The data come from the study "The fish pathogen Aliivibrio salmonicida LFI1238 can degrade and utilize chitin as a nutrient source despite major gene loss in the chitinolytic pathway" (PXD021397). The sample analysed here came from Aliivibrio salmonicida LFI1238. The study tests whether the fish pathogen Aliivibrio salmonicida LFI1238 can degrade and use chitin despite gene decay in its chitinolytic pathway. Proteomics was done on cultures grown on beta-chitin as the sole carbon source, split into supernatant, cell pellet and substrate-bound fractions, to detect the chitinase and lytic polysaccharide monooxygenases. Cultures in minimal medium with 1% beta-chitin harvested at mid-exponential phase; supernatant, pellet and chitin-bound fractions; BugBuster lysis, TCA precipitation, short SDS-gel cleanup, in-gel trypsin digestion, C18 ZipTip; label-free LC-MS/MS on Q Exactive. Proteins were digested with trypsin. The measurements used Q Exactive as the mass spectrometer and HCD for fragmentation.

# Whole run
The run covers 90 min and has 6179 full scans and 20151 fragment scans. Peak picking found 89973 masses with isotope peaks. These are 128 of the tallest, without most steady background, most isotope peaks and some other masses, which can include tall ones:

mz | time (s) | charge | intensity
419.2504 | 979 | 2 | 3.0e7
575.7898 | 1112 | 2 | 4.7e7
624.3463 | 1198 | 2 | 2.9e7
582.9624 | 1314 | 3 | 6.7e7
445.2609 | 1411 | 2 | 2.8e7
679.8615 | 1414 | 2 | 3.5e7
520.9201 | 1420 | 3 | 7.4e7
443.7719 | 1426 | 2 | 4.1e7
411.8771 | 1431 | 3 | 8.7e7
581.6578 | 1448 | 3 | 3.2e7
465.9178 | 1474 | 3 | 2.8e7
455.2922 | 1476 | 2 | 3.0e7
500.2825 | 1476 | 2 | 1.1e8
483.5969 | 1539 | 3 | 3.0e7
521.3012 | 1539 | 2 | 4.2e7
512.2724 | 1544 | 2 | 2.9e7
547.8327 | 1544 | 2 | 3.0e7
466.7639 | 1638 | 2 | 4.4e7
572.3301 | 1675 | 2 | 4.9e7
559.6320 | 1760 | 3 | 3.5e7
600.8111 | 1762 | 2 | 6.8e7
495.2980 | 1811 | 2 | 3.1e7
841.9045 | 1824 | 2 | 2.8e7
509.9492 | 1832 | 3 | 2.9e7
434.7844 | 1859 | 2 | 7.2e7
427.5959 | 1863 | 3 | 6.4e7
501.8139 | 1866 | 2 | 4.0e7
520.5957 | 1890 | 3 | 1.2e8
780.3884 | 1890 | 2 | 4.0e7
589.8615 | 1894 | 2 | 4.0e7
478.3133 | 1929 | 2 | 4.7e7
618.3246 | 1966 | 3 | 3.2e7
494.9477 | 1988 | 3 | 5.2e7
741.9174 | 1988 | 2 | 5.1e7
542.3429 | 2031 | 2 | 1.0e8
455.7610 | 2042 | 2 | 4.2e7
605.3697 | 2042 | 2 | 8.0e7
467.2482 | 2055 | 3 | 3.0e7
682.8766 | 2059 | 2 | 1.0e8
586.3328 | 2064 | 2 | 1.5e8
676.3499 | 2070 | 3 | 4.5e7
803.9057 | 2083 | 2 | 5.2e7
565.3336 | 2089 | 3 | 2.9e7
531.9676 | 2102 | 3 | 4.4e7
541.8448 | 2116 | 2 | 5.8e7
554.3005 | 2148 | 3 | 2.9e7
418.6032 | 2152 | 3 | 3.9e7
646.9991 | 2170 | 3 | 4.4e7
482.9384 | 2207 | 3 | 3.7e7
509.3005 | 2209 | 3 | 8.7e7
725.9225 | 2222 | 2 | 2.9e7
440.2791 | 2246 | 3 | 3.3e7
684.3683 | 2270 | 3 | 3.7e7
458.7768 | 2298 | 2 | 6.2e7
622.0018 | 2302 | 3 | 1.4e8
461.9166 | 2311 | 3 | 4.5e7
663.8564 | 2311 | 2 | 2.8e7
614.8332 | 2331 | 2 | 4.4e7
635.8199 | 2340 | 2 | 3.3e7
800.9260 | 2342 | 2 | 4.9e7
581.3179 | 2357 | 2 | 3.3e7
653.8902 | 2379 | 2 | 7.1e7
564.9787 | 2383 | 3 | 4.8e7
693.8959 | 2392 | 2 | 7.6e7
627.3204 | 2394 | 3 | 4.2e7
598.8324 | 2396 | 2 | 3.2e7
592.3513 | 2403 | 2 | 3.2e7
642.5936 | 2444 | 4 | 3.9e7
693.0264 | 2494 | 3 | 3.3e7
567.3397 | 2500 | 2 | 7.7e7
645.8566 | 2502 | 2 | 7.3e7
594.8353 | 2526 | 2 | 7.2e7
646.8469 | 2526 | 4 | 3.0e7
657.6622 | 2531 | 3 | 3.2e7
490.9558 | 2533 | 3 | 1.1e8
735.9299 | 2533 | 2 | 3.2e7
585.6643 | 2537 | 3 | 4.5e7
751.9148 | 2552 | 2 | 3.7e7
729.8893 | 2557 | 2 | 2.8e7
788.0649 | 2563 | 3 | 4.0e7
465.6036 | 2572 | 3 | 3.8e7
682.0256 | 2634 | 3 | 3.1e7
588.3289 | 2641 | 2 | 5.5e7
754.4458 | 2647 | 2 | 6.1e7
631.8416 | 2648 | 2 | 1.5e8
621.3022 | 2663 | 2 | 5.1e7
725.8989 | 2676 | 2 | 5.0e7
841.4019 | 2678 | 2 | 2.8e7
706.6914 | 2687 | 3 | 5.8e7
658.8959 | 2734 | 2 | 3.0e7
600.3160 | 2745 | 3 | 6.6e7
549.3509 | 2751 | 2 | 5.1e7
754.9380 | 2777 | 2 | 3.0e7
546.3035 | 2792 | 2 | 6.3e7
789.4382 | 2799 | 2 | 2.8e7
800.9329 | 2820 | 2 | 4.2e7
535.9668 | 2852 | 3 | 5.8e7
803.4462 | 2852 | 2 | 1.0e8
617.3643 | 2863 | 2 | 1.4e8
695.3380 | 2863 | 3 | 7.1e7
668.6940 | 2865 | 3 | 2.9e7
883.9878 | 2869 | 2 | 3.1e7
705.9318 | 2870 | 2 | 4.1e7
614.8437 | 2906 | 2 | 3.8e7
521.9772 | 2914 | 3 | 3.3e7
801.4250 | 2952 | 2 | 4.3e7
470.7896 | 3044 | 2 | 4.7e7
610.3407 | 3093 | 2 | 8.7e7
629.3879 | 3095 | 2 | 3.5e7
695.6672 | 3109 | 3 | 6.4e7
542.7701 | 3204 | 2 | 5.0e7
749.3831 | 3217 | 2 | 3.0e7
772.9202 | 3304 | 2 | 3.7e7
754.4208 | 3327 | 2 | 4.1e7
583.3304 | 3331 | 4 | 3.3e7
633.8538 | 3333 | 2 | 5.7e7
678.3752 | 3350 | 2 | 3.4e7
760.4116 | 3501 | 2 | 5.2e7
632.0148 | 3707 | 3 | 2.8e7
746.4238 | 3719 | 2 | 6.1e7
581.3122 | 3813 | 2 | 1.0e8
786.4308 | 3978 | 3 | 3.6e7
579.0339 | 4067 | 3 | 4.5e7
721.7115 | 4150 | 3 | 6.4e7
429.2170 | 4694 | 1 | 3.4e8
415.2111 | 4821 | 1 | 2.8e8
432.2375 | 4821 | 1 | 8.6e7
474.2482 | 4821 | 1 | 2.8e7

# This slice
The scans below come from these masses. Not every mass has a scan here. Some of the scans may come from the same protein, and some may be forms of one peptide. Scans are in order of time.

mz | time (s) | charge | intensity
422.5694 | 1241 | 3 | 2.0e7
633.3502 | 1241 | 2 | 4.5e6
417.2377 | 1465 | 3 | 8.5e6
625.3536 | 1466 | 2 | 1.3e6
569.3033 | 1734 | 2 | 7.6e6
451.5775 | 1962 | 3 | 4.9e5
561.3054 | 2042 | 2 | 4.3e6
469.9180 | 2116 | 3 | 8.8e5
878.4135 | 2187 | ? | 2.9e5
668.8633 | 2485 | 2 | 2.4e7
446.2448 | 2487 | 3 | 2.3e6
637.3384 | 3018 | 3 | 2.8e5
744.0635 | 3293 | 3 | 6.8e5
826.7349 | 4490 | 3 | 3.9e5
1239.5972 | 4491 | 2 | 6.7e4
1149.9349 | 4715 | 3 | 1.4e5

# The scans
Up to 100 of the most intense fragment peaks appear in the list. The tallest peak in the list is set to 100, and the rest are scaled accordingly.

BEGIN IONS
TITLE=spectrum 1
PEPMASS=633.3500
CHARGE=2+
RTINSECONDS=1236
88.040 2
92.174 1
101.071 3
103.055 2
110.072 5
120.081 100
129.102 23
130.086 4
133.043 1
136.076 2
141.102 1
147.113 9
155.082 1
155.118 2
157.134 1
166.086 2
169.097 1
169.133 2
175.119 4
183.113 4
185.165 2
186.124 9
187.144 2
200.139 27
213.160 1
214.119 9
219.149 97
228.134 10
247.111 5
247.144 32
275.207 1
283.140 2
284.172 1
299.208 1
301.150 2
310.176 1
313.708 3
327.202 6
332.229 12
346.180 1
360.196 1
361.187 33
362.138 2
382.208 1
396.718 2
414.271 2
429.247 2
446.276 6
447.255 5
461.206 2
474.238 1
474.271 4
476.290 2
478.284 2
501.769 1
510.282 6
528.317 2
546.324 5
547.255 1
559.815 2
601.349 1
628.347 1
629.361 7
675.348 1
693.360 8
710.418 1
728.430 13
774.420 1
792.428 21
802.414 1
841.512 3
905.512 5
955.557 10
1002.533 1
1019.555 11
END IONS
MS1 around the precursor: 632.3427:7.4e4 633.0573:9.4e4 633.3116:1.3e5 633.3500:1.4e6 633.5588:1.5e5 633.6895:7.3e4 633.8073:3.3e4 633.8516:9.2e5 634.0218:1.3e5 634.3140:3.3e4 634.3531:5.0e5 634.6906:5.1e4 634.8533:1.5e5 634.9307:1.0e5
Hits:
- FVNIVM[Oxidation]VDGKK: 99%
Source protein: Small ribosomal subunit protein uS7 (rpsG, B6EPR6)
Labelled peaks: 120.08 is imm F, 219.15 is a2, 361.19 is b3, 247.14 is b2, 200.14 is internal-NI-CO, 129.10 is y1-H2O, 792.43 is y7, 728.43 is y7-CH4SO, 332.23 is y3, 1019.56 is y9, 228.13 is internal-NI, 955.56 is y9-CH4SO, 186.12 is internal-GK, 147.11 is y1, 214.12 is internal-VN, 693.36 is y6, 629.36 is y6-CH4SO, 510.28 is y9++, 327.20 is internal-VNI, 446.28 is a4, 447.26 is y4, 905.51 is y8, 546.32 is y5, 247.11 is internal-VM[Oxidation], 130.09 is y1-NH3, 474.27 is b4, 841.51 is y8-CH4SO, 559.82 is y10++, 461.21 is internal-VM[Oxidation]VD, 429.25 is y4-H2O, 301.15 is internal-DGK, 528.32 is y5-H2O, 88.04 is imm D, 362.14 is internal-M[Oxidation]VD, 185.17 is internal-IV-CO, 478.28 is y9-CH4SO++, 396.72 is y7++, 275.21 is y2, 1002.53 is y9-NH3, 474.24 is internal-NIVM[Oxidation], 501.77 is y9-NH3++, 601.35 is prec-CH4SO++, 346.18 is internal-VM[Oxidation]V, 802.41 is b7-NH3, 774.42 is y7-H2O, 675.35 is y6-H2O, 360.20 is internal-IVM[Oxidation], 213.16 is internal-IV

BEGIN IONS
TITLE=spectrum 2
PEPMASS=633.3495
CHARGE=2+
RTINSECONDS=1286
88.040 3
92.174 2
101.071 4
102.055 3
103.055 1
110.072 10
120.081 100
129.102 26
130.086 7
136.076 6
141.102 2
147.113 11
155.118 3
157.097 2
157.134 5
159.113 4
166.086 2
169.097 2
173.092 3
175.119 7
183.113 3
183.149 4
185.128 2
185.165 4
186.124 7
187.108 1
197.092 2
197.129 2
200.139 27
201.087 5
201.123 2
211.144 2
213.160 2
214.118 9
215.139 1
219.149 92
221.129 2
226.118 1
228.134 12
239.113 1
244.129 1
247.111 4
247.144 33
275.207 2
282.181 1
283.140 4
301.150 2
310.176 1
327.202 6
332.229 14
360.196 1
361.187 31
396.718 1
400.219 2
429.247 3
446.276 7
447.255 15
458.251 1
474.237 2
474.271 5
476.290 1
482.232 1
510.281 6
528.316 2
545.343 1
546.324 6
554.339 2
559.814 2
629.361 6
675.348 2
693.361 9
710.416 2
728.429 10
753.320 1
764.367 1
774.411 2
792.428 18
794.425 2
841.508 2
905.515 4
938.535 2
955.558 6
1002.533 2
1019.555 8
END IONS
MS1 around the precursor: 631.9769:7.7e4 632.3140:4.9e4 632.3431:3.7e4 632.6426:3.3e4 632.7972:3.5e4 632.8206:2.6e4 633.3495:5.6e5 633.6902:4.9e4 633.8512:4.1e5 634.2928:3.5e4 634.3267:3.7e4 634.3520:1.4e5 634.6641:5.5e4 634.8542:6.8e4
Same precursor as scan 1. The peaks in common include that scan's y5, y6, y7, y7++, y8, y9, y9++ and y10++.
Hits:
- FVNIVM[Oxidation]VDGKK: 99%
Source protein: Small ribosomal subunit protein uS7 (rpsG, B6EPR6)
Labelled peaks: 120.08 is imm F, 219.15 is a2, 247.14 is b2, 361.19 is b3, 200.14 is internal-NI-CO, 129.10 is y1-H2O, 792.43 is y7, 447.26 is y4, 332.23 is y3, 228.13 is internal-NI, 147.11 is y1, 728.43 is y7-CH4SO, 693.36 is y6, 214.12 is internal-VN, 1019.56 is y9, 130.09 is y1-NH3, 186.12 is internal-GK, 446.28 is a4, 510.28 is y9++, 955.56 is y9-CH4SO, 327.20 is internal-VNI, 546.32 is y5, 629.36 is y6-CH4SO, 474.27 is b4, 185.17 is internal-IV-CO, 247.11 is internal-VM[Oxidation], 905.52 is y8, 88.04 is imm D, 429.25 is y4-H2O, 275.21 is y2, 400.22 is internal-VDGK, 774.41 is y7-H2O, 559.81 is y10++, 474.24 is internal-NIVM[Oxidation], 1002.53 is y9-NH3, 528.32 is y5-H2O, 301.15 is internal-DGK, 841.51 is y8-CH4SO, 213.16 is internal-IV, 675.35 is y6-H2O, 360.20 is internal-IVM[Oxidation], 396.72 is y7++

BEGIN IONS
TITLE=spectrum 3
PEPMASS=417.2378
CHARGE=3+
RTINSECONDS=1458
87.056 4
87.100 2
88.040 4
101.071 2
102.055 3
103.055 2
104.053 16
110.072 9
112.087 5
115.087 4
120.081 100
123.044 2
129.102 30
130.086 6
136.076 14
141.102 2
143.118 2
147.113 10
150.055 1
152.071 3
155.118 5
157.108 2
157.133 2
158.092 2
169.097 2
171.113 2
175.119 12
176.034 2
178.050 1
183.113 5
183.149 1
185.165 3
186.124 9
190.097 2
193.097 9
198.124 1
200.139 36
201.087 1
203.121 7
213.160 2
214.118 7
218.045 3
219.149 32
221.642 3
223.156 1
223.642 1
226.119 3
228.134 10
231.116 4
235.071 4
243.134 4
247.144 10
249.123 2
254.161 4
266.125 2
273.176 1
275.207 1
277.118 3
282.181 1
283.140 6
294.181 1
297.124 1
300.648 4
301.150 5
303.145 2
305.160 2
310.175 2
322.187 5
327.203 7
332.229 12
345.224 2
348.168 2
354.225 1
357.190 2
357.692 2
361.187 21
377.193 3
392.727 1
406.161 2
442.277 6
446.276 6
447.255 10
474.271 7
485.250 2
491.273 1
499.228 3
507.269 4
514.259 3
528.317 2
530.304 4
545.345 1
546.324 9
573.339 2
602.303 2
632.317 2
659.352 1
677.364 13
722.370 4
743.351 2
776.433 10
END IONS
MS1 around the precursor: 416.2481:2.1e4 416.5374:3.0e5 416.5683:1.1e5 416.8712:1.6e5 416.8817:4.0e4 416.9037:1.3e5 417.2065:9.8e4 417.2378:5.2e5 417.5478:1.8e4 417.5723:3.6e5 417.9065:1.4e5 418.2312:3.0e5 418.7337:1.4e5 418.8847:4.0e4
Against scan 2, this peptide measures about 15.99 Da lighter. The peaks in common include scan 2's b2, b3, b4, y1, y2, y3, y4 and y5. Shifted by that mass: scan 2's y6 to 677.36, y7 to 776.43.
Hits:
- FVNIVMVDGKK: 99%
Source protein: Small ribosomal subunit protein uS7 (rpsG, B6EPR6)
Labelled peaks: 120.08 is imm F, 200.14 is internal-NI-CO, 219.15 is a2, 129.10 is y1-H2O, 361.19 is b3, 104.05 is imm M, 677.36 is y6, 332.23 is y3, 776.43 is y7, 228.13 is internal-NI, 147.11 is y1, 247.14 is b2, 447.26 is y4, 546.32 is y5, 186.12 is internal-GK, 203.12 is internal-VM-CO, 327.20 is internal-VNI, 474.27 is b4, 214.12 is internal-VN, 130.09 is y1-NH3, 446.28 is a4, 301.15 is internal-DGK, 88.04 is imm D, 231.12 is internal-VM, 87.06 is imm N, 185.17 is internal-IV-CO, 213.16 is internal-IV, 528.32 is y5-H2O, 573.34 is b5, 659.35 is y6-H2O, 275.21 is y2, 545.35 is a5

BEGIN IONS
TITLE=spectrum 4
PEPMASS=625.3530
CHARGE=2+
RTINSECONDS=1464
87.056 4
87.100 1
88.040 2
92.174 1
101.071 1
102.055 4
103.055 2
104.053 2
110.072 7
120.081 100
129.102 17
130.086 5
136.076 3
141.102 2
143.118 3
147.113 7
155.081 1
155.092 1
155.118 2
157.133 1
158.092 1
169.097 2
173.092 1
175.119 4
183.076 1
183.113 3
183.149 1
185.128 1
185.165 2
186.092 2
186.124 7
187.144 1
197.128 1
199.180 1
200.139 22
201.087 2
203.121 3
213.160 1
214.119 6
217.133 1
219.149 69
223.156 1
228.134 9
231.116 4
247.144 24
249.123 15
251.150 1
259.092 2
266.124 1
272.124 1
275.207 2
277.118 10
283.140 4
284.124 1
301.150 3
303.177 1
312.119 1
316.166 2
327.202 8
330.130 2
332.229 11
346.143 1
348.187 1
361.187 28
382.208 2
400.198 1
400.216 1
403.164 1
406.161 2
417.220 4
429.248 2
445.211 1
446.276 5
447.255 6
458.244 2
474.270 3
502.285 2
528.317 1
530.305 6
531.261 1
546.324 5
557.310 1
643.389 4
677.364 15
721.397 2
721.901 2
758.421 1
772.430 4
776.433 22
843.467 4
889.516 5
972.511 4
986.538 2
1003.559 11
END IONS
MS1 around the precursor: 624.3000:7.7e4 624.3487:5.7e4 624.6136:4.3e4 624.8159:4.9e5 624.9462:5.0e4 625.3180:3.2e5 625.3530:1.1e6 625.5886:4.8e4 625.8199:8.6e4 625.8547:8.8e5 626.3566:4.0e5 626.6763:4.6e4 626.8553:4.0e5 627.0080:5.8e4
The same neutral mass as scan 3, at another charge and at about the same time. Recurring here: that scan's b4, y1, y2, y3, y4, y5, y6 and y7.
Hits:
- FVNIVMVDGKK: 99%
Source protein: Small ribosomal subunit protein uS7 (rpsG, B6EPR6)
Labelled peaks: 120.08 is imm F, 219.15 is a2, 361.19 is b3, 247.14 is b2, 200.14 is internal-NI-CO, 776.43 is y7, 129.10 is y1-H2O, 677.36 is y6, 332.23 is y3, 1003.56 is y9, 228.13 is internal-NI, 327.20 is internal-VNI, 147.11 is y1, 186.12 is internal-GK, 447.26 is y4, 214.12 is internal-VN, 889.52 is y8, 546.32 is y5, 130.09 is y1-NH3, 446.28 is a4, 87.06 is imm N, 231.12 is internal-VM, 474.27 is b4, 301.15 is internal-DGK, 203.12 is internal-VM-CO, 275.21 is y2, 458.24 is internal-NIVM, 88.04 is imm D, 429.25 is y4-H2O, 104.05 is imm M, 502.29 is y9++, 185.17 is internal-IV-CO, 986.54 is y9-NH3, 528.32 is y5-H2O, 213.16 is internal-IV, 758.42 is y7-H2O, 400.22 is internal-VDGK, 445.21 is internal-VMVD, 272.12 is internal-VDG, 346.14 is internal-MVD, 403.16 is internal-MVDG
Probably mixed in: FEEAEIINQR [z=2] - 175.12 is y1, 277.12 is b2, 303.18 is y2, 406.16 is b3, 417.22 is y3, 530.31 is y4, 643.39 is y5, 772.43 is y6, 843.47 is y7, 972.51 is y8

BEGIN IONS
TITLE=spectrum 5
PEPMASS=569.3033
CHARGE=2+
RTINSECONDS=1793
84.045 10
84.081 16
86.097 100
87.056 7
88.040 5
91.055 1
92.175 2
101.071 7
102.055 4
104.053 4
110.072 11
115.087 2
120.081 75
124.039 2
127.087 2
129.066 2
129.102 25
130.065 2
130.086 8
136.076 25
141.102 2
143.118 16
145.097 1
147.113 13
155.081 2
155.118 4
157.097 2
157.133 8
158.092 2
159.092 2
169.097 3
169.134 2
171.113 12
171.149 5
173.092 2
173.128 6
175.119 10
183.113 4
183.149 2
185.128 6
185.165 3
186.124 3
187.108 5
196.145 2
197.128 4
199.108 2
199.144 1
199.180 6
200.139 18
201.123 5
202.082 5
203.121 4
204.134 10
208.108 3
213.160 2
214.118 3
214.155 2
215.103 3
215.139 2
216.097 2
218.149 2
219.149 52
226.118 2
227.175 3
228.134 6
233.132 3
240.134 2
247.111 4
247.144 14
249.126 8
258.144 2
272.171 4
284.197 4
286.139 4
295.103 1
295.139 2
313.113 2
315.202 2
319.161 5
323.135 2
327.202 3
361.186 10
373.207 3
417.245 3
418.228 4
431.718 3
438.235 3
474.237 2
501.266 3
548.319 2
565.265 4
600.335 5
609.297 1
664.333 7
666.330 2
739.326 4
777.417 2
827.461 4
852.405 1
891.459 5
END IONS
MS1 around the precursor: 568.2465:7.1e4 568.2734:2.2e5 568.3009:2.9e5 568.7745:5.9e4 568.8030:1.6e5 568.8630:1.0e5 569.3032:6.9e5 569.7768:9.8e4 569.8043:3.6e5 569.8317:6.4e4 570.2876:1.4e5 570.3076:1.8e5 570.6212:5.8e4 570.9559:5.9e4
Compared with scan 2, the neutral mass is about 128.09 Da lighter. Shared peaks include scan 2's b2, b3 and y1. Moved by the same mass: that scan's y3 to 204.13 (y2 here), y4 to 319.16 (y3 here), y5 to 418.23 (y4 here), y6 to 565.27 (y5 here), y7 to 664.33 (y6 here).
Hits:
- FVNIVM[Oxidation]VDGK: 99%
Source protein: Small ribosomal subunit protein uS7 (rpsG, B6EPR6)
Labelled peaks: 86.10 is imm L/I, 120.08 is imm F, 219.15 is a2, 129.10 is y1-H2O, 200.14 is internal-NI-CO, 84.08 is imm K-NH3, 247.14 is b2, 147.11 is y1, 204.13 is y2, 361.19 is b3, 130.09 is y1-NH3, 664.33 is y6, 87.06 is imm N, 228.13 is internal-NI, 319.16 is y3, 88.04 is imm D, 187.11 is y2-NH3, 891.46 is y8, 600.34 is y6-CH4SO, 827.46 is y8-CH4SO, 565.27 is y5, 418.23 is y4, 247.11 is internal-VM[Oxidation], 104.05 is imm M, 501.27 is y5-CH4SO, 214.12 is internal-VN, 327.20 is internal-VNI, 186.12 is y2-H2O, 185.17 is internal-IV-CO, 215.10 is internal-VD, 474.24 is internal-NIVM[Oxidation], 777.42 is y7, 213.16 is internal-IV

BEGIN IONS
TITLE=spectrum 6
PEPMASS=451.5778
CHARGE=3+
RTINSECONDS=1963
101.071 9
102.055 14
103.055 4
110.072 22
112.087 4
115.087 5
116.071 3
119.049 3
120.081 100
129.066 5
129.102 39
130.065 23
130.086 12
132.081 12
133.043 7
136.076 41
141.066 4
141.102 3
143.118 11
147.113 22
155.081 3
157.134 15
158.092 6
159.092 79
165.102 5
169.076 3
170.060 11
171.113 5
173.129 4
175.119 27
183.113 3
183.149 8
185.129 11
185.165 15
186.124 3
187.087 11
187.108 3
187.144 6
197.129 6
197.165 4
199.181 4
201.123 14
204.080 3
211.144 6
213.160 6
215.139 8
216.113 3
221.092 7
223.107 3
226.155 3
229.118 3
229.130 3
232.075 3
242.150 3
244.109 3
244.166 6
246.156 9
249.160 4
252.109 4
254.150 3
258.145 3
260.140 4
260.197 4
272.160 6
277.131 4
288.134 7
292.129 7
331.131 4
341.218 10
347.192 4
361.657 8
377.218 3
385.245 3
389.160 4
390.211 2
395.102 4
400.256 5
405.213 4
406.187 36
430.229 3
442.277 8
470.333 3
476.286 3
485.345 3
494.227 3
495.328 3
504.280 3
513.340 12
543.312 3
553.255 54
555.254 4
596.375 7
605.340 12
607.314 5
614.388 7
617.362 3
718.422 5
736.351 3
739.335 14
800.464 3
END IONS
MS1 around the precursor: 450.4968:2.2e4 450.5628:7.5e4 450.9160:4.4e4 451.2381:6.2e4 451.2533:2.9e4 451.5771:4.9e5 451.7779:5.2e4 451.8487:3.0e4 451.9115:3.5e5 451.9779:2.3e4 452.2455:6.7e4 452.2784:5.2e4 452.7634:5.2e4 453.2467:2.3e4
Hits:
- IVYGALELM[Oxidation]AEK: 90%
Source protein: Small ribosomal subunit protein uS7 (rpsG, B6EPR6)
Labelled peaks: 136.08 is imm Y, 129.10 is y1-H2O, 147.11 is y1, 185.17 is a2, 102.06 is imm E, 130.09 is y1-NH3, 213.16 is b2, 607.31 is y5, 347.19 is y3, 494.23 is y4, 258.15 is y2-H2O, 617.36 is b6, 504.28 is b5, 476.29 is a5, 430.23 is y4-CH4SO, 543.31 is y5-CH4SO, 736.35 is y6
Probably mixed in: KTLGLTWFC[Carbamidomethyl]AR [z=3] - 175.12 is y1, 246.16 is y2, 400.26 is b4, 406.19 is y3, 513.34 is b5, 553.26 is y4, 614.39 is b6, 739.34 is y5, 800.46 is b7

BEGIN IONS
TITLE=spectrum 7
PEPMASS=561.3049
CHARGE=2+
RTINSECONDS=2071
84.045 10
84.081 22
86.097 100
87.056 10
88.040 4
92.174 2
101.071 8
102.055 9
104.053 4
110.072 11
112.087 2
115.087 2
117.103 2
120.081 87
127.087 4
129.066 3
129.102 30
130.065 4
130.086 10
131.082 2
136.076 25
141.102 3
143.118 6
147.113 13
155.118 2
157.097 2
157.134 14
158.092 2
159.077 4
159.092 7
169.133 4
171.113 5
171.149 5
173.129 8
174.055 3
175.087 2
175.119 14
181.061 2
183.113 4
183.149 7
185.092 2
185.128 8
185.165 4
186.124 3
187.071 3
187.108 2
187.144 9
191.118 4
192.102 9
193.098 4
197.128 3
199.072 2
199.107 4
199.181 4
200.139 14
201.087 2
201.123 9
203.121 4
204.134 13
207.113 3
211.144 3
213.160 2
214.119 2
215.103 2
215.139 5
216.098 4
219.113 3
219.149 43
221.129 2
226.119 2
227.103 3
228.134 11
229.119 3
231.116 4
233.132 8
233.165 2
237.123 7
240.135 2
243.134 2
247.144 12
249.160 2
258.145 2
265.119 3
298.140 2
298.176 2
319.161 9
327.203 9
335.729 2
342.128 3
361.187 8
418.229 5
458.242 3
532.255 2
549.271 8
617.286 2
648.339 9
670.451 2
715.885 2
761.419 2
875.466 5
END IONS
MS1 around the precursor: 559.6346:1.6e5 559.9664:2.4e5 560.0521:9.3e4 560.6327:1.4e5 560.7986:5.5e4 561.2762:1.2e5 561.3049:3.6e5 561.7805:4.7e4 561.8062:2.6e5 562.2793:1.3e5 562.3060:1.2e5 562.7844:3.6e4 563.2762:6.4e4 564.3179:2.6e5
Relative to scan 5, this peptide measures about 16.00 Da lighter. Shared peaks include that scan's b2, b3, y1, y2, y3 and y4. Shifted by that mass: that scan's y5 to 549.27, y6 to 648.34, y7 to 761.42, y8 to 875.47.
Hits:
- FVNIVMVDGK: 99%
Source protein: Small ribosomal subunit protein uS7 (rpsG, B6EPR6)
Labelled peaks: 86.10 is imm L/I, 120.08 is imm F, 219.15 is a2, 129.10 is y1-H2O, 84.08 is imm K-NH3, 200.14 is internal-NI-CO, 204.13 is y2, 147.11 is y1, 247.14 is b2, 228.13 is internal-NI, 87.06 is imm N, 130.09 is y1-NH3, 648.34 is y6, 327.20 is internal-VNI, 319.16 is y3, 361.19 is b3, 549.27 is y5, 875.47 is y8, 418.23 is y4, 231.12 is internal-VM, 185.17 is internal-IV-CO, 203.12 is internal-VM-CO, 104.05 is imm M, 88.04 is imm D, 186.12 is y2-H2O, 458.24 is internal-NIVM, 213.16 is internal-IV, 187.11 is y2-NH3, 214.12 is internal-VN, 761.42 is y7, 215.10 is internal-VD

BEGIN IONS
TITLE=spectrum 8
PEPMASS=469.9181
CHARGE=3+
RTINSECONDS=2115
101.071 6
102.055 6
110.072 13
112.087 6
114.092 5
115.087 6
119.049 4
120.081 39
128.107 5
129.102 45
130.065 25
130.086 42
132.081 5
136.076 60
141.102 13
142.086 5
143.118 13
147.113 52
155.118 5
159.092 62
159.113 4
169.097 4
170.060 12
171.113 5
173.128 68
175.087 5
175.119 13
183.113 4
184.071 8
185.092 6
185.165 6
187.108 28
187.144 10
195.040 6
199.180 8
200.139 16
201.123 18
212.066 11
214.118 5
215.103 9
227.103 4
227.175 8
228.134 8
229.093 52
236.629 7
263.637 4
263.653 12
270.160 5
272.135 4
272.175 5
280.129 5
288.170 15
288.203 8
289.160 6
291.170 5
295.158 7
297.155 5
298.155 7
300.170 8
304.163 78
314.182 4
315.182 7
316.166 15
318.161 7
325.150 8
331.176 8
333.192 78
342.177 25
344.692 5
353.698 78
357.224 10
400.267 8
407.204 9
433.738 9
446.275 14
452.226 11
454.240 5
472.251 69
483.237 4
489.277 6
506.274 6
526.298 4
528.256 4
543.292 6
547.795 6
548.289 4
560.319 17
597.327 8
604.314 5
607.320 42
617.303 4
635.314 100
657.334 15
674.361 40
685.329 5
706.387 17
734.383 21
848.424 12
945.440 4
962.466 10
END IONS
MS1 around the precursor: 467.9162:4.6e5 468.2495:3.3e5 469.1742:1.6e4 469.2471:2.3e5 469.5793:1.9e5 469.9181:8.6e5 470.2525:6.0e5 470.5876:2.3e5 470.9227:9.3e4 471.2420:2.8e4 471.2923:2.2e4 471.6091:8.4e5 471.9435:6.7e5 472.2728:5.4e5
Hits:
- SIRDYVNNIWK: 99%
Source protein: Alpha-1,4 glucan phosphorylase (malP, B6EQ29)
Labelled peaks: 635.31 is b5, 333.19 is y2, 472.25 is b4, 173.13 is a2, 159.09 is imm W, 136.08 is imm Y, 147.11 is y1, 229.09 is internal-NN, 129.10 is y1-H2O, 607.32 is a5, 130.09 is y1-NH3, 674.36 is y5, 342.18 is internal-NNI, 734.38 is b6, 201.12 is b2, 706.39 is a6, 560.32 is y4, 200.14 is internal-NI-CO, 657.33 is y5-NH3, 316.17 is y2-NH3, 446.28 is y3, 848.42 is b7, 357.22 is b3, 962.47 is b8, 228.13 is internal-NI, 300.17 is internal-IW, 236.63 is b4++, 315.18 is y2-H2O, 318.16 is b5++, 112.09 is imm R-NH3, 543.29 is y4-NH3, 604.31 is y9++, 272.18 is internal-IW-CO, 454.24 is b4-H2O, 214.12 is internal-VN, 183.11 is b2-H2O, 945.44 is b8-NH3, 272.14 is internal-RD, 528.26 is internal-NNIW, 617.30 is b5-H2O

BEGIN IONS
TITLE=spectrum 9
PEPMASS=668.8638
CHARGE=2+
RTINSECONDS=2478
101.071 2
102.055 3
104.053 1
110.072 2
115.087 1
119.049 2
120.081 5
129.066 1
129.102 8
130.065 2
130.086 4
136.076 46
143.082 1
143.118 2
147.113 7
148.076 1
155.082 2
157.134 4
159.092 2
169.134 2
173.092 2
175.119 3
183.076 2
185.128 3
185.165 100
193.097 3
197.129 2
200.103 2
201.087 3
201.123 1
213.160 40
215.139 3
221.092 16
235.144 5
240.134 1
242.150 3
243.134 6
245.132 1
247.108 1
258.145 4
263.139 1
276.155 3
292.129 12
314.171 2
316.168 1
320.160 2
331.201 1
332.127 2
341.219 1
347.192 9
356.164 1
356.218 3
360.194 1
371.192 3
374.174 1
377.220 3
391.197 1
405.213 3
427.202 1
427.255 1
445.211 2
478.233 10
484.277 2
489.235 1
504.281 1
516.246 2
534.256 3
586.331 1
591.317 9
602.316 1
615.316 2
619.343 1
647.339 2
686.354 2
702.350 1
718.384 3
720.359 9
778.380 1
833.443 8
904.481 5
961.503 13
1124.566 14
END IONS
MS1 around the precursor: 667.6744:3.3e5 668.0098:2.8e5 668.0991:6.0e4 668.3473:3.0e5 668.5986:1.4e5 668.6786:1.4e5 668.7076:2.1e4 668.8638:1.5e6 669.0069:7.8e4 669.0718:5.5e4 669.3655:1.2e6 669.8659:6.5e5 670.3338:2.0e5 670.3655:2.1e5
Against scan 6, the neutral mass is about 16.00 Da lighter. Recurring here: scan 6's b2, b5, y1 and y3. Moved by the same mass: that scan's y4 to 478.23, y5 to 591.32, y6 to 720.36.
Hits:
- IVYGALELMAEK: 99%
Source protein: Small ribosomal subunit protein uS7 (rpsG, B6EPR6)
Labelled peaks: 185.17 is a2, 136.08 is imm Y, 213.16 is b2, 221.09 is internal-YG, 1124.57 is y10, 961.50 is y9, 292.13 is internal-YGA, 478.23 is y4, 720.36 is y6, 347.19 is y3, 591.32 is y5, 129.10 is y1-H2O, 833.44 is y7, 147.11 is y1, 243.13 is internal-LE, 904.48 is y8, 235.14 is internal-VY-CO, 258.15 is y2-H2O, 157.13 is internal-AL-CO, 130.09 is y1-NH3, 102.06 is imm E, 276.16 is y2, 193.10 is internal-YG-CO, 242.15 is internal-GAL, 215.14 is internal-LE-CO, 185.13 is internal-AL, 371.19 is internal-GALE, 356.22 is internal-LEL, 201.09 is internal-AE, 405.21 is internal-YGAL, 101.07 is internal-GA-CO, 445.21 is internal-ELMA, 314.17 is internal-ALE, 320.16 is internal-VYG, 332.13 is internal-MAE, 183.08 is internal-AE-H2O, 173.09 is internal-AE-CO, 263.14 is internal-VY, 427.26 is internal-ALEL, 391.20 is internal-VYGA, 104.05 is imm M, 129.07 is internal-GA, 356.16 is internal-ELM-H2O, 245.13 is internal-LM, 374.17 is internal-ELM, 702.35 is y6-H2O, 316.17 is internal-LMA, 504.28 is b5

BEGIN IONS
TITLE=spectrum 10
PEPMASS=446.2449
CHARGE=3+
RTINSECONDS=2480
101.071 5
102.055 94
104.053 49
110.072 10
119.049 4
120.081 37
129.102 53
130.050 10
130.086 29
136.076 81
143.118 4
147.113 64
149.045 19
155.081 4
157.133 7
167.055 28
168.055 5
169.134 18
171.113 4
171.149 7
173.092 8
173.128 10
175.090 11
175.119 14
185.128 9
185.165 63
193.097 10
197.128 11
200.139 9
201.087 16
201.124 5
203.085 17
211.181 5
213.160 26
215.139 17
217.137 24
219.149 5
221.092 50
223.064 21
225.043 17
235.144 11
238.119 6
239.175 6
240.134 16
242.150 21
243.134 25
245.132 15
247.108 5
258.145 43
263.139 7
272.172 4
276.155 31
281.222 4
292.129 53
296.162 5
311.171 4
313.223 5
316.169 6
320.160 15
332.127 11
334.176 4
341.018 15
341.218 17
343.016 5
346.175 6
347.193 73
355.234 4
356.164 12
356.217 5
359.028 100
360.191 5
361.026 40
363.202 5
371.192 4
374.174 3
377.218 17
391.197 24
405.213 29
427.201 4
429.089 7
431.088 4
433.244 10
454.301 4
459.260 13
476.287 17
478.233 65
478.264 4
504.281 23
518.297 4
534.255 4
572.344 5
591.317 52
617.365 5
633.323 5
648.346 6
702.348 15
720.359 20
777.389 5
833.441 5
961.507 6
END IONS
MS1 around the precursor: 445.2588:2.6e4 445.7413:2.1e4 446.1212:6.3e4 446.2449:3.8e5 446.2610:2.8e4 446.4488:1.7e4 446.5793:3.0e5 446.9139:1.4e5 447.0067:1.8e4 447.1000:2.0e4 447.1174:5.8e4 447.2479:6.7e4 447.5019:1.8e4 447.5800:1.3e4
Same neutral mass as scan 9, at another charge and at about the same time. Shared peaks include scan 9's y1, y2, y3, y4, y5, y6, y7 and y9.
Hits:
- IVYGALELMAEK: 99%
Source protein: Small ribosomal subunit protein uS7 (rpsG, B6EPR6)
Labelled peaks: 102.06 is imm E, 136.08 is imm Y, 347.19 is y3, 478.23 is y4, 147.11 is y1, 185.17 is a2, 129.10 is y1-H2O, 292.13 is internal-YGA, 591.32 is y5, 104.05 is imm M, 258.15 is y2-H2O, 276.16 is y2, 130.09 is y1-NH3, 405.21 is internal-YGAL, 213.16 is b2, 391.20 is internal-VYGA, 504.28 is b5, 242.15 is internal-GAL, 720.36 is y6, 476.29 is a5, 320.16 is internal-VYG, 702.35 is y6-H2O, 356.16 is internal-ELM-H2O, 332.13 is internal-MAE, 433.24 is b4, 316.17 is internal-LMA, 961.51 is y9, 617.37 is b6, 356.22 is internal-LEL, 833.44 is y7, 296.16 is y5++, 371.19 is internal-GALE, 374.17 is internal-ELM

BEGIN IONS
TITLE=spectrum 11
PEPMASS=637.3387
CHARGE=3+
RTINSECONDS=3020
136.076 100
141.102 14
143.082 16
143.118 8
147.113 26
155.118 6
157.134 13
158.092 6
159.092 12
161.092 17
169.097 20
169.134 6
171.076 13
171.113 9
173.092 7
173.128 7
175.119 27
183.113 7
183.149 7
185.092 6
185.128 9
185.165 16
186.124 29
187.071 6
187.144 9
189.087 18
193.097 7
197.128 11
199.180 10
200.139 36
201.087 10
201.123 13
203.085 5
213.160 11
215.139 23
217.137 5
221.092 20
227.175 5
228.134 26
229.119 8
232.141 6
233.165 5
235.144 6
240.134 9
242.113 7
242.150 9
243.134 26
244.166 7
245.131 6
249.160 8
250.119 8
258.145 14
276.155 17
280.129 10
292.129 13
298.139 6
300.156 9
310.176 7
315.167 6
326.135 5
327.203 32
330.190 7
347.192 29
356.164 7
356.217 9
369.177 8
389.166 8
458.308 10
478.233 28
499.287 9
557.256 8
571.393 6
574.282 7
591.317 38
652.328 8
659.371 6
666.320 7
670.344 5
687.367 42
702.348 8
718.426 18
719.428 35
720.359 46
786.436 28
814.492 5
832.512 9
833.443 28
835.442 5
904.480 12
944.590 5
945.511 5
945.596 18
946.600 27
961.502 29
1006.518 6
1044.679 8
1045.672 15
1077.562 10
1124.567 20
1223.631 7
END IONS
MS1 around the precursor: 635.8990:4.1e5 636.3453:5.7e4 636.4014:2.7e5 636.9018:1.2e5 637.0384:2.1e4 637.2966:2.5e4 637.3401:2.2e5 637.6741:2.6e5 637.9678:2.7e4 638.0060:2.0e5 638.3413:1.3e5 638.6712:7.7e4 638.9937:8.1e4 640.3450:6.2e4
Compared with scan 9, the neutral mass is about 573.28 Da heavier. Recurring here: scan 9's y3, y4, y5, y6, y7, y8, y9 and y10. Moved by the same mass: scan 9's b2 to 786.44 (b7 here), b5 to 1077.56 (b10 here).
Hits:
- STAEK[Carbamidomethyl]IVYGALELMAEK: 70%
Source protein: Small ribosomal subunit protein uS7 (rpsG, B6EPR6), if the peptide is right
Labelled peaks: 136.08 is imm Y, 720.36 is y6, 687.37 is b6, 591.32 is y5, 961.50 is y9, 347.19 is y3, 786.44 is b7, 833.44 is y7, 478.23 is y4, 147.11 is y1, 243.13 is internal-LE, 215.14 is internal-LE-CO, 221.09 is internal-YG, 1124.57 is y10, 189.09 is b2, 276.16 is y2, 161.09 is a2, 185.17 is internal-IV-CO, 258.15 is y2-H2O, 157.13 is internal-AL-CO, 171.08 is b2-H2O, 292.13 is internal-YGA, 904.48 is y8, 213.16 is internal-IV, 201.09 is internal-AE, 1077.56 is b10, 242.15 is internal-GAL, 185.13 is internal-AL, 499.29 is internal-AEK[Carbamidomethyl]I, 356.22 is internal-LEL, 702.35 is y6-H2O, 557.26 is b5-NH3, 389.17 is b4, 1223.63 is y11, 173.09 is internal-TA, 574.28 is b5, 242.11 is b3-H2O, 193.10 is internal-YG-CO, 659.37 is a6, 1006.52 is b9, 245.13 is internal-LM, 315.17 is internal-EK[Carbamidomethyl], 217.14 is internal-LM-CO, 670.34 is b6-NH3, 203.09 is internal-MA

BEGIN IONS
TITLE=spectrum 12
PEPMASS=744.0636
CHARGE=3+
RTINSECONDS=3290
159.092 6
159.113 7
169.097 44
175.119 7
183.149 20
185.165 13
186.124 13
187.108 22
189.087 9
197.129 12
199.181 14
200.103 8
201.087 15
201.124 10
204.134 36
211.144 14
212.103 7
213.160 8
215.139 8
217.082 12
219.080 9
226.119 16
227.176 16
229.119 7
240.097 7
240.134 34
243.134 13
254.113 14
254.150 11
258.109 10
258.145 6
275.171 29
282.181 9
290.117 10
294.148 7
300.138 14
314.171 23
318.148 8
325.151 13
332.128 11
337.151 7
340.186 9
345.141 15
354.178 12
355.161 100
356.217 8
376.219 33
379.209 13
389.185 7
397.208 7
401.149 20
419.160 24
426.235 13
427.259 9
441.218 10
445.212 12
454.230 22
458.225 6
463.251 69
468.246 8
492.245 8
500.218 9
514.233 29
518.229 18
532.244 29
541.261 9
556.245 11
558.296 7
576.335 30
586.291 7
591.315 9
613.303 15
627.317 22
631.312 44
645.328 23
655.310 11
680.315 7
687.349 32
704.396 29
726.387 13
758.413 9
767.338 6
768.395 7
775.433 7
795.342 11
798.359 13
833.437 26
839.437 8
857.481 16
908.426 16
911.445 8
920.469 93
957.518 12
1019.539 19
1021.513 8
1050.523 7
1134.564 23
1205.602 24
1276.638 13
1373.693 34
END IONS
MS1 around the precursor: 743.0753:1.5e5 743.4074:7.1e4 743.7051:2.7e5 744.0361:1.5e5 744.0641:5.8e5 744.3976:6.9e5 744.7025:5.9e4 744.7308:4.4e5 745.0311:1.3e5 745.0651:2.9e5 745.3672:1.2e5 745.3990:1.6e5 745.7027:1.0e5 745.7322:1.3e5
Hits:
- VSMAEIIIPAADVSEQISTAGK: 99%
Source protein: Alpha-1,4 glucan phosphorylase (malP, B6EQ29)
Labelled peaks: 355.16 is internal-PAAD, 920.47 is y9, 463.25 is y5, 169.10 is b2-H2O, 631.31 is b6, 204.13 is y2, 1373.69 is y14, 240.13 is internal-PAA, 376.22 is y4, 687.35 is y14++, 576.34 is y6, 704.40 is y7, 275.17 is y3, 833.44 is y8, 419.16 is internal-SMAE, 1205.60 is y12, 314.17 is internal-AEI, 1134.56 is y11, 187.11 is b2, 454.23 is internal-PAADV, 183.15 is internal-IP-CO, 1019.54 is y10, 518.23 is b5, 227.18 is internal-II, 857.48 is b8, 345.14 is internal-SEQ, 613.30 is b6-H2O, 201.09 is internal-AE, 211.14 is internal-IP, 199.18 is internal-II-CO, 300.14 is b3-H2O, 186.12 is y2-H2O, 243.13 is internal-EI, 726.39 is b7-H2O, 1276.64 is y13, 217.08 is internal-SE, 445.21 is internal-MAEI, 332.13 is internal-MAE, 290.12 is internal-SMA, 201.12 is internal-IS, 258.11 is internal-EQ, 500.22 is b5-H2O, 219.08 is internal-SM, 189.09 is internal-ST, 541.26 is internal-PAADVS, 282.18 is internal-IPA, 318.15 is b3, 356.22 is internal-EII, 215.14 is internal-EI-CO, 240.10 is internal-EQ-H2O, 389.19 is b4, 159.11 is a2, 258.15 is y3-NH3, 458.23 is internal-SEQI

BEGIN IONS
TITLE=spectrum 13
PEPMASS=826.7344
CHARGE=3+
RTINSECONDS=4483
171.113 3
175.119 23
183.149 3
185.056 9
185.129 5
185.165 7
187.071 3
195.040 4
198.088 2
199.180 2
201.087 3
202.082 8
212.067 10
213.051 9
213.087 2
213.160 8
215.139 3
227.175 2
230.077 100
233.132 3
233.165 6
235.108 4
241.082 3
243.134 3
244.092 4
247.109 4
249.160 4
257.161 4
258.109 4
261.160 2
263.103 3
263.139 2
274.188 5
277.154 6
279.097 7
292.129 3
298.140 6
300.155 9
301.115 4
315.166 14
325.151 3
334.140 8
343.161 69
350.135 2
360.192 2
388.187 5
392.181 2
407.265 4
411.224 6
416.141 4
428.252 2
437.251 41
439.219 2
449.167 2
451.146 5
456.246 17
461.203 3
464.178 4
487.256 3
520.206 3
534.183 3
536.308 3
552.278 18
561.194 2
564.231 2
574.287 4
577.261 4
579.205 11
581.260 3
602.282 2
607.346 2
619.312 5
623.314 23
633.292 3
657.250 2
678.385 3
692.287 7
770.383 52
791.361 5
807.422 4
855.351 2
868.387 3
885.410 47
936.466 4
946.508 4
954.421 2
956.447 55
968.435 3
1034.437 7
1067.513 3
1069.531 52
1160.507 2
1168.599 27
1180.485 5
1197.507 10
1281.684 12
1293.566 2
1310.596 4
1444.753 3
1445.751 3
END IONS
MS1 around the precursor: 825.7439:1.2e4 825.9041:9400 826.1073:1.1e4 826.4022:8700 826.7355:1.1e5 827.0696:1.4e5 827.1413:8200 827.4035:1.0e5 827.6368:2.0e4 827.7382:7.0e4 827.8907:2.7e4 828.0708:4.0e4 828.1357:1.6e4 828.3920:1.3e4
Hits:
- DNLLYDGDQYLVLADFADYVR: 99%
Source protein: Alpha-1,4 glucan phosphorylase (malP, B6EQ29)
Labelled peaks: 230.08 is b2, 343.16 is b3, 956.45 is y8, 770.38 is y6, 1069.53 is y9, 885.41 is y7, 437.25 is y3, 1168.60 is y10, 175.12 is y1, 623.31 is y5, 552.28 is y4, 456.25 is b4, 315.17 is a3, 1281.68 is y11, 1197.51 is b10, 212.07 is b2-H2O, 213.05 is b2-NH3, 300.16 is internal-LAD, 334.14 is internal-ADF, 213.16 is internal-LV, 202.08 is a2, 1034.44 is b9, 185.17 is internal-LV-CO, 279.10 is internal-YD, 277.15 is internal-LY, 1180.49 is b10-NH3, 451.15 is internal-YDGD, 274.19 is y2, 791.36 is b7, 619.31 is b5, 185.13 is internal-LA, 257.16 is y2-NH3, 235.11 is internal-DF-CO, 301.12 is internal-GDQ, 416.14 is internal-DGDQ, 1310.60 is b11, 249.16 is internal-LY-CO, 464.18 is internal-GDQY, 244.09 is internal-DQ, 1445.75 is y12 iso1, 263.10 is internal-DF, 1444.75 is y12, 325.15 is b3-H2O, 292.13 is internal-QY, 868.39 is y7-NH3, 187.07 is internal-AD, 1293.57 is b11-NH3, 199.18 is internal-LL-CO, 428.25 is a4, 602.28 is b5-NH3, 350.14 is internal-ADY, 449.17 is internal-DFAD, 263.14 is internal-YV, 392.18 is internal-LYD, 227.18 is internal-LL, 439.22 is b4-NH3

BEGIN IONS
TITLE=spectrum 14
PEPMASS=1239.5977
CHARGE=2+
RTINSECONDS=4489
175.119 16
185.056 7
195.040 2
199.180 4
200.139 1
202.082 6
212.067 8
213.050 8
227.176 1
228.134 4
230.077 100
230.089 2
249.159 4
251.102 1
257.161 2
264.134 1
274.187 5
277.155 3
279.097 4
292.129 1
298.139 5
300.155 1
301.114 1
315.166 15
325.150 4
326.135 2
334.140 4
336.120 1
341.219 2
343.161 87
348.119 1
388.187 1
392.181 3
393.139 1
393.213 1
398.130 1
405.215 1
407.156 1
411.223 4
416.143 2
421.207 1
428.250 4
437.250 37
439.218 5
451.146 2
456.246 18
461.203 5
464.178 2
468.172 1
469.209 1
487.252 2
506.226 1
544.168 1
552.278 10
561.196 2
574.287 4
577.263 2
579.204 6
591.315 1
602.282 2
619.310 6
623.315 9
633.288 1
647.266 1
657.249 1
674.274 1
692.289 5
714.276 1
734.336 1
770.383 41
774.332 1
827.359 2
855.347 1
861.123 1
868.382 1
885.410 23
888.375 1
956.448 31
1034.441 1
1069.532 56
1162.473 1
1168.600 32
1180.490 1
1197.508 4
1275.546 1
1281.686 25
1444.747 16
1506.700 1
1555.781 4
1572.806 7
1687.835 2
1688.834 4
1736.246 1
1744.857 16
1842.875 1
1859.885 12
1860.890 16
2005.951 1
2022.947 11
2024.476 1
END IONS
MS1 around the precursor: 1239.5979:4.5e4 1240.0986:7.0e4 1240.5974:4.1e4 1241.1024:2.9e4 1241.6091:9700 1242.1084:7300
Same neutral mass as scan 13, in a different charge state and at about the same time. Shared peaks include scan 13's y5, y6, y7, y8, y9, y10, y11 and y12.
Hits:
- DNLLYDGDQYLVLADFADYVR: 99%
Source protein: Alpha-1,4 glucan phosphorylase (malP, B6EQ29)
Labelled peaks: 230.08 is b2, 343.16 is b3, 1069.53 is y9, 770.38 is y6, 437.25 is y3, 1168.60 is y10, 956.45 is y8, 1281.69 is y11, 885.41 is y7, 456.25 is b4, 1444.75 is y12, 1860.89 is y16 iso1, 175.12 is y1, 1744.86 is y15, 315.17 is a3, 1859.89 is y16, 2022.95 is y17, 552.28 is y4, 623.32 is y5, 212.07 is b2-H2O, 213.05 is b2-NH3, 1572.81 is y13, 619.31 is b5, 202.08 is a2, 274.19 is y2, 439.22 is b4-NH3, 228.13 is internal-NL, 1555.78 is y13-NH3, 334.14 is internal-ADF, 199.18 is internal-LL-CO, 279.10 is internal-YD, 325.15 is b3-H2O, 428.25 is a4, 1197.51 is b10, 249.16 is internal-LY-CO, 392.18 is internal-LYD, 277.16 is internal-LY, 451.15 is internal-YDGD, 341.22 is internal-NLL, 416.14 is internal-DGDQ, 257.16 is y2-NH3, 464.18 is internal-GDQY, 602.28 is b5-NH3, 326.14 is b3-NH3, 1687.84 is y14, 336.12 is internal-YDG, 292.13 is internal-QY, 888.38 is b8-H2O, 734.34 is b6, 251.10 is internal-YD-CO, 1180.49 is b10-NH3, 227.18 is internal-LL, 1034.44 is b9, 301.11 is internal-GDQ, 591.32 is a5, 405.22 is internal-QYL, 774.33 is b7-NH3, 407.16 is internal-DQY, 300.16 is internal-LAD, 200.14 is internal-NL-CO, 264.13 is internal-QY-CO, 868.38 is y7-NH3

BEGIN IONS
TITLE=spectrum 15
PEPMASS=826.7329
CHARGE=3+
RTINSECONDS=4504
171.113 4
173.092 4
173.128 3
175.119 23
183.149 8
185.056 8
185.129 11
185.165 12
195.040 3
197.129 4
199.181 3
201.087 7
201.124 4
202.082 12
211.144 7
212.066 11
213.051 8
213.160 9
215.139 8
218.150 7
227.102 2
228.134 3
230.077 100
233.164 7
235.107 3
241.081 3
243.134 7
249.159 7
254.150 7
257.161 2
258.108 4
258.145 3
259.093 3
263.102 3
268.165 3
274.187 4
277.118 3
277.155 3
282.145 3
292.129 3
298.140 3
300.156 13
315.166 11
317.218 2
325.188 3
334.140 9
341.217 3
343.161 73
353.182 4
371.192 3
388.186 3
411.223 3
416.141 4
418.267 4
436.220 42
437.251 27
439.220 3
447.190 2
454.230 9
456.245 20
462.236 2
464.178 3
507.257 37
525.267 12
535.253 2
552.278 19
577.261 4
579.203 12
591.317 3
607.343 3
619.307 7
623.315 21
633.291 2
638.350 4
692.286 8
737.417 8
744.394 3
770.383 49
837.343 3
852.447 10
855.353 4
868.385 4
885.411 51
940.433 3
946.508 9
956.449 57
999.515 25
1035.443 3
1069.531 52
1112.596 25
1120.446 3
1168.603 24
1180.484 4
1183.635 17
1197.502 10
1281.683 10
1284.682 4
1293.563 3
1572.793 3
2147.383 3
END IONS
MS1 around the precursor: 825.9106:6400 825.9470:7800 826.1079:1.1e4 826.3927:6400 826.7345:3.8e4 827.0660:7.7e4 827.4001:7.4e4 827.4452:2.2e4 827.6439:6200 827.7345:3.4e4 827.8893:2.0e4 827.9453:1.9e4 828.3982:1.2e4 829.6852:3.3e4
The same neutral mass as scan 14, in a different charge state and at about the same time. Shared peaks include that scan's y5, y6, y7, y8, y9, y10, y11 and y13.
Hits:
- DNLLYDGDQYLVLADFADYVR: 99%
Source protein: Alpha-1,4 glucan phosphorylase (malP, B6EQ29)
Labelled peaks: 230.08 is b2, 343.16 is b3, 956.45 is y8, 1069.53 is y9, 885.41 is y7, 770.38 is y6, 437.25 is y3, 1168.60 is y10, 175.12 is y1, 623.32 is y5, 456.25 is b4, 552.28 is y4, 300.16 is internal-LAD, 185.17 is internal-LV-CO, 202.08 is a2, 315.17 is a3, 212.07 is b2-H2O, 185.13 is internal-LA, 1197.50 is b10, 1281.68 is y11, 213.16 is internal-LV, 334.14 is internal-ADF, 213.05 is b2-NH3, 249.16 is internal-LY-CO, 619.31 is b5, 274.19 is y2, 868.39 is y7-NH3, 416.14 is internal-DGDQ, 1180.48 is b10-NH3, 439.22 is b4-NH3, 1293.56 is b11-NH3, 1572.79 is y13, 464.18 is internal-GDQY, 341.22 is internal-NLL, 263.10 is internal-DF, 591.32 is a5, 228.13 is internal-NL, 235.11 is internal-DF-CO, 292.13 is internal-QY, 277.16 is internal-LY, 257.16 is y2-NH3, 535.25 is y4-NH3

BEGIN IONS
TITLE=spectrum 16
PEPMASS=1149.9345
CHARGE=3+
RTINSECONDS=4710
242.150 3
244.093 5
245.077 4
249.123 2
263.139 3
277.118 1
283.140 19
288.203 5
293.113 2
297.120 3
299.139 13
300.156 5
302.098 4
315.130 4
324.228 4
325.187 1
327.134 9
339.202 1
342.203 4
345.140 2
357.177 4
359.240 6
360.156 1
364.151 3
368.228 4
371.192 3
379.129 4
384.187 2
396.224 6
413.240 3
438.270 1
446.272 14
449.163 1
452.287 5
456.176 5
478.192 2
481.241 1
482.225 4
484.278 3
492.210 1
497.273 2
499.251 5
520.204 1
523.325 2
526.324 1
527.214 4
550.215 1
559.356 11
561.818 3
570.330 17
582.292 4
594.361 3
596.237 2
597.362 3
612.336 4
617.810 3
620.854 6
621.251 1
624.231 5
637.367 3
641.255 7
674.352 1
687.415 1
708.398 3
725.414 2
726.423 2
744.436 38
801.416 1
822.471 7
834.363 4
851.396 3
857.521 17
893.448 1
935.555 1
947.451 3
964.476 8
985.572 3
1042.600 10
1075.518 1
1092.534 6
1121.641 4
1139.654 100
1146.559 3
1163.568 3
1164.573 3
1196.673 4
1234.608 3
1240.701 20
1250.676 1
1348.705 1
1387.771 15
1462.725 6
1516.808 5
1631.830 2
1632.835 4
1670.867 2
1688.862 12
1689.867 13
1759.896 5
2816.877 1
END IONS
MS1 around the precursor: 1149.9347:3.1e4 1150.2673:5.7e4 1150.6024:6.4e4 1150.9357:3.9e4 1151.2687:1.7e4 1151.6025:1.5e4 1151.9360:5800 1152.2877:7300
Hits:
- YYEANPLLQAALDLLAGDEFTPGQIGQLSAIR: 99%
Source protein: Alpha-1,4 glucan phosphorylase (malP, B6EQ29)
Labelled peaks: 1139.65 is y11, 744.44 is y7, 1240.70 is y12, 283.14 is internal-ANP, 857.52 is y8, 570.33 is y11++, 1387.77 is y13, 446.27 is y4, 299.14 is a2, 559.36 is y5, 1042.60 is y10, 327.13 is b2, 964.48 is b8, 641.26 is b5, 1462.73 is b13, 1092.53 is b9, 359.24 is y3, 620.85 is y12++, 396.22 is internal-ANPL, 300.16 is internal-ALD, 456.18 is b3, 288.20 is y2, 624.23 is b5-NH3, 244.09 is internal-AGD, 452.29 is internal-PLLQ, 1516.81 is y14, 324.23 is internal-PLL, 342.20 is internal-LDL, 1121.64 is y11-H2O, 245.08 is internal-DE, 612.34 is y12-NH3++, 302.10 is internal-GDE, 315.13 is internal-EAN, 834.36 is b7-NH3, 357.18 is internal-LAGD, 527.21 is b4, 1164.57 is b10 iso1, 947.45 is b8-NH3, 985.57 is y9, 561.82 is y11-NH3++, 242.15 is internal-LQ, 1234.61 is b11, 297.12 is internal-EAN-H2O, 1163.57 is b10, 594.36 is internal-PLLQAA, 371.19 is internal-AALD, 364.15 is internal-YEA, 851.40 is b7, 413.24 is internal-ALDL, 523.33 is internal-PLLQA, 726.42 is y7-H2O, 293.11 is internal-YE, 384.19 is internal-TPGQ, 249.12 is internal-FT, 1670.87 is b15-H2O, 478.19 is internal-YEAN, 1631.83 is y15, 277.12 is internal-EF, 1075.52 is b9-NH3, 687.42 is y6, 325.19 is internal-NPL, 438.27 is internal-NPLL, 449.16 is internal-GDEF

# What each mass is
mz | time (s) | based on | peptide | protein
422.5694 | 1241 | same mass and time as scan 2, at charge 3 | FVNIVM[Oxidation]VDGKK | rpsG
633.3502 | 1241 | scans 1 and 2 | FVNIVM[Oxidation]VDGKK | rpsG
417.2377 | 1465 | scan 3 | FVNIVMVDGKK | rpsG
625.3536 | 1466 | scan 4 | FVNIVMVDGKK | rpsG
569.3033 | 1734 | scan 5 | FVNIVM[Oxidation]VDGK | rpsG
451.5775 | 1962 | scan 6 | IVYGALELM[Oxidation]AEK | rpsG
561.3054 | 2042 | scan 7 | FVNIVMVDGK | rpsG
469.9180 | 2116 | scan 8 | SIRDYVNNIWK | malP
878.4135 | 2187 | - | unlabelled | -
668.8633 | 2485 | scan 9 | IVYGALELMAEK | rpsG
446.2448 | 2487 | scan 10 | IVYGALELMAEK | rpsG
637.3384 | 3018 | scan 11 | STAEK[Carbamidomethyl]IVYGALELMAEK (uncertain) | rpsG, if the peptide is right
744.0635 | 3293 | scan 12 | VSMAEIIIPAADVSEQISTAGK | malP
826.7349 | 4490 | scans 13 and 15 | DNLLYDGDQYLVLADFADYVR | malP
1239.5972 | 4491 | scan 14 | DNLLYDGDQYLVLADFADYVR | malP
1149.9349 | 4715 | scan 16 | YYEANPLLQAALDLLAGDEFTPGQIGQLSAIR | malP

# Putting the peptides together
- Scans 1, 2, 3, 4, 5, 6, 7, 9 and 10: 3 peptides of Small ribosomal subunit protein uS7 (rpsG, B6EPR6). These scans cover residues 26-36 and 42-53 of its 156 residues. Scan 11 may belong here too.
- Scans 8, 12, 13, 14, 15 and 16: 4 peptides of Alpha-1,4 glucan phosphorylase (malP, B6EQ29). These scans cover residues 634-655, 715-767 and 801-811 of its 817 residues.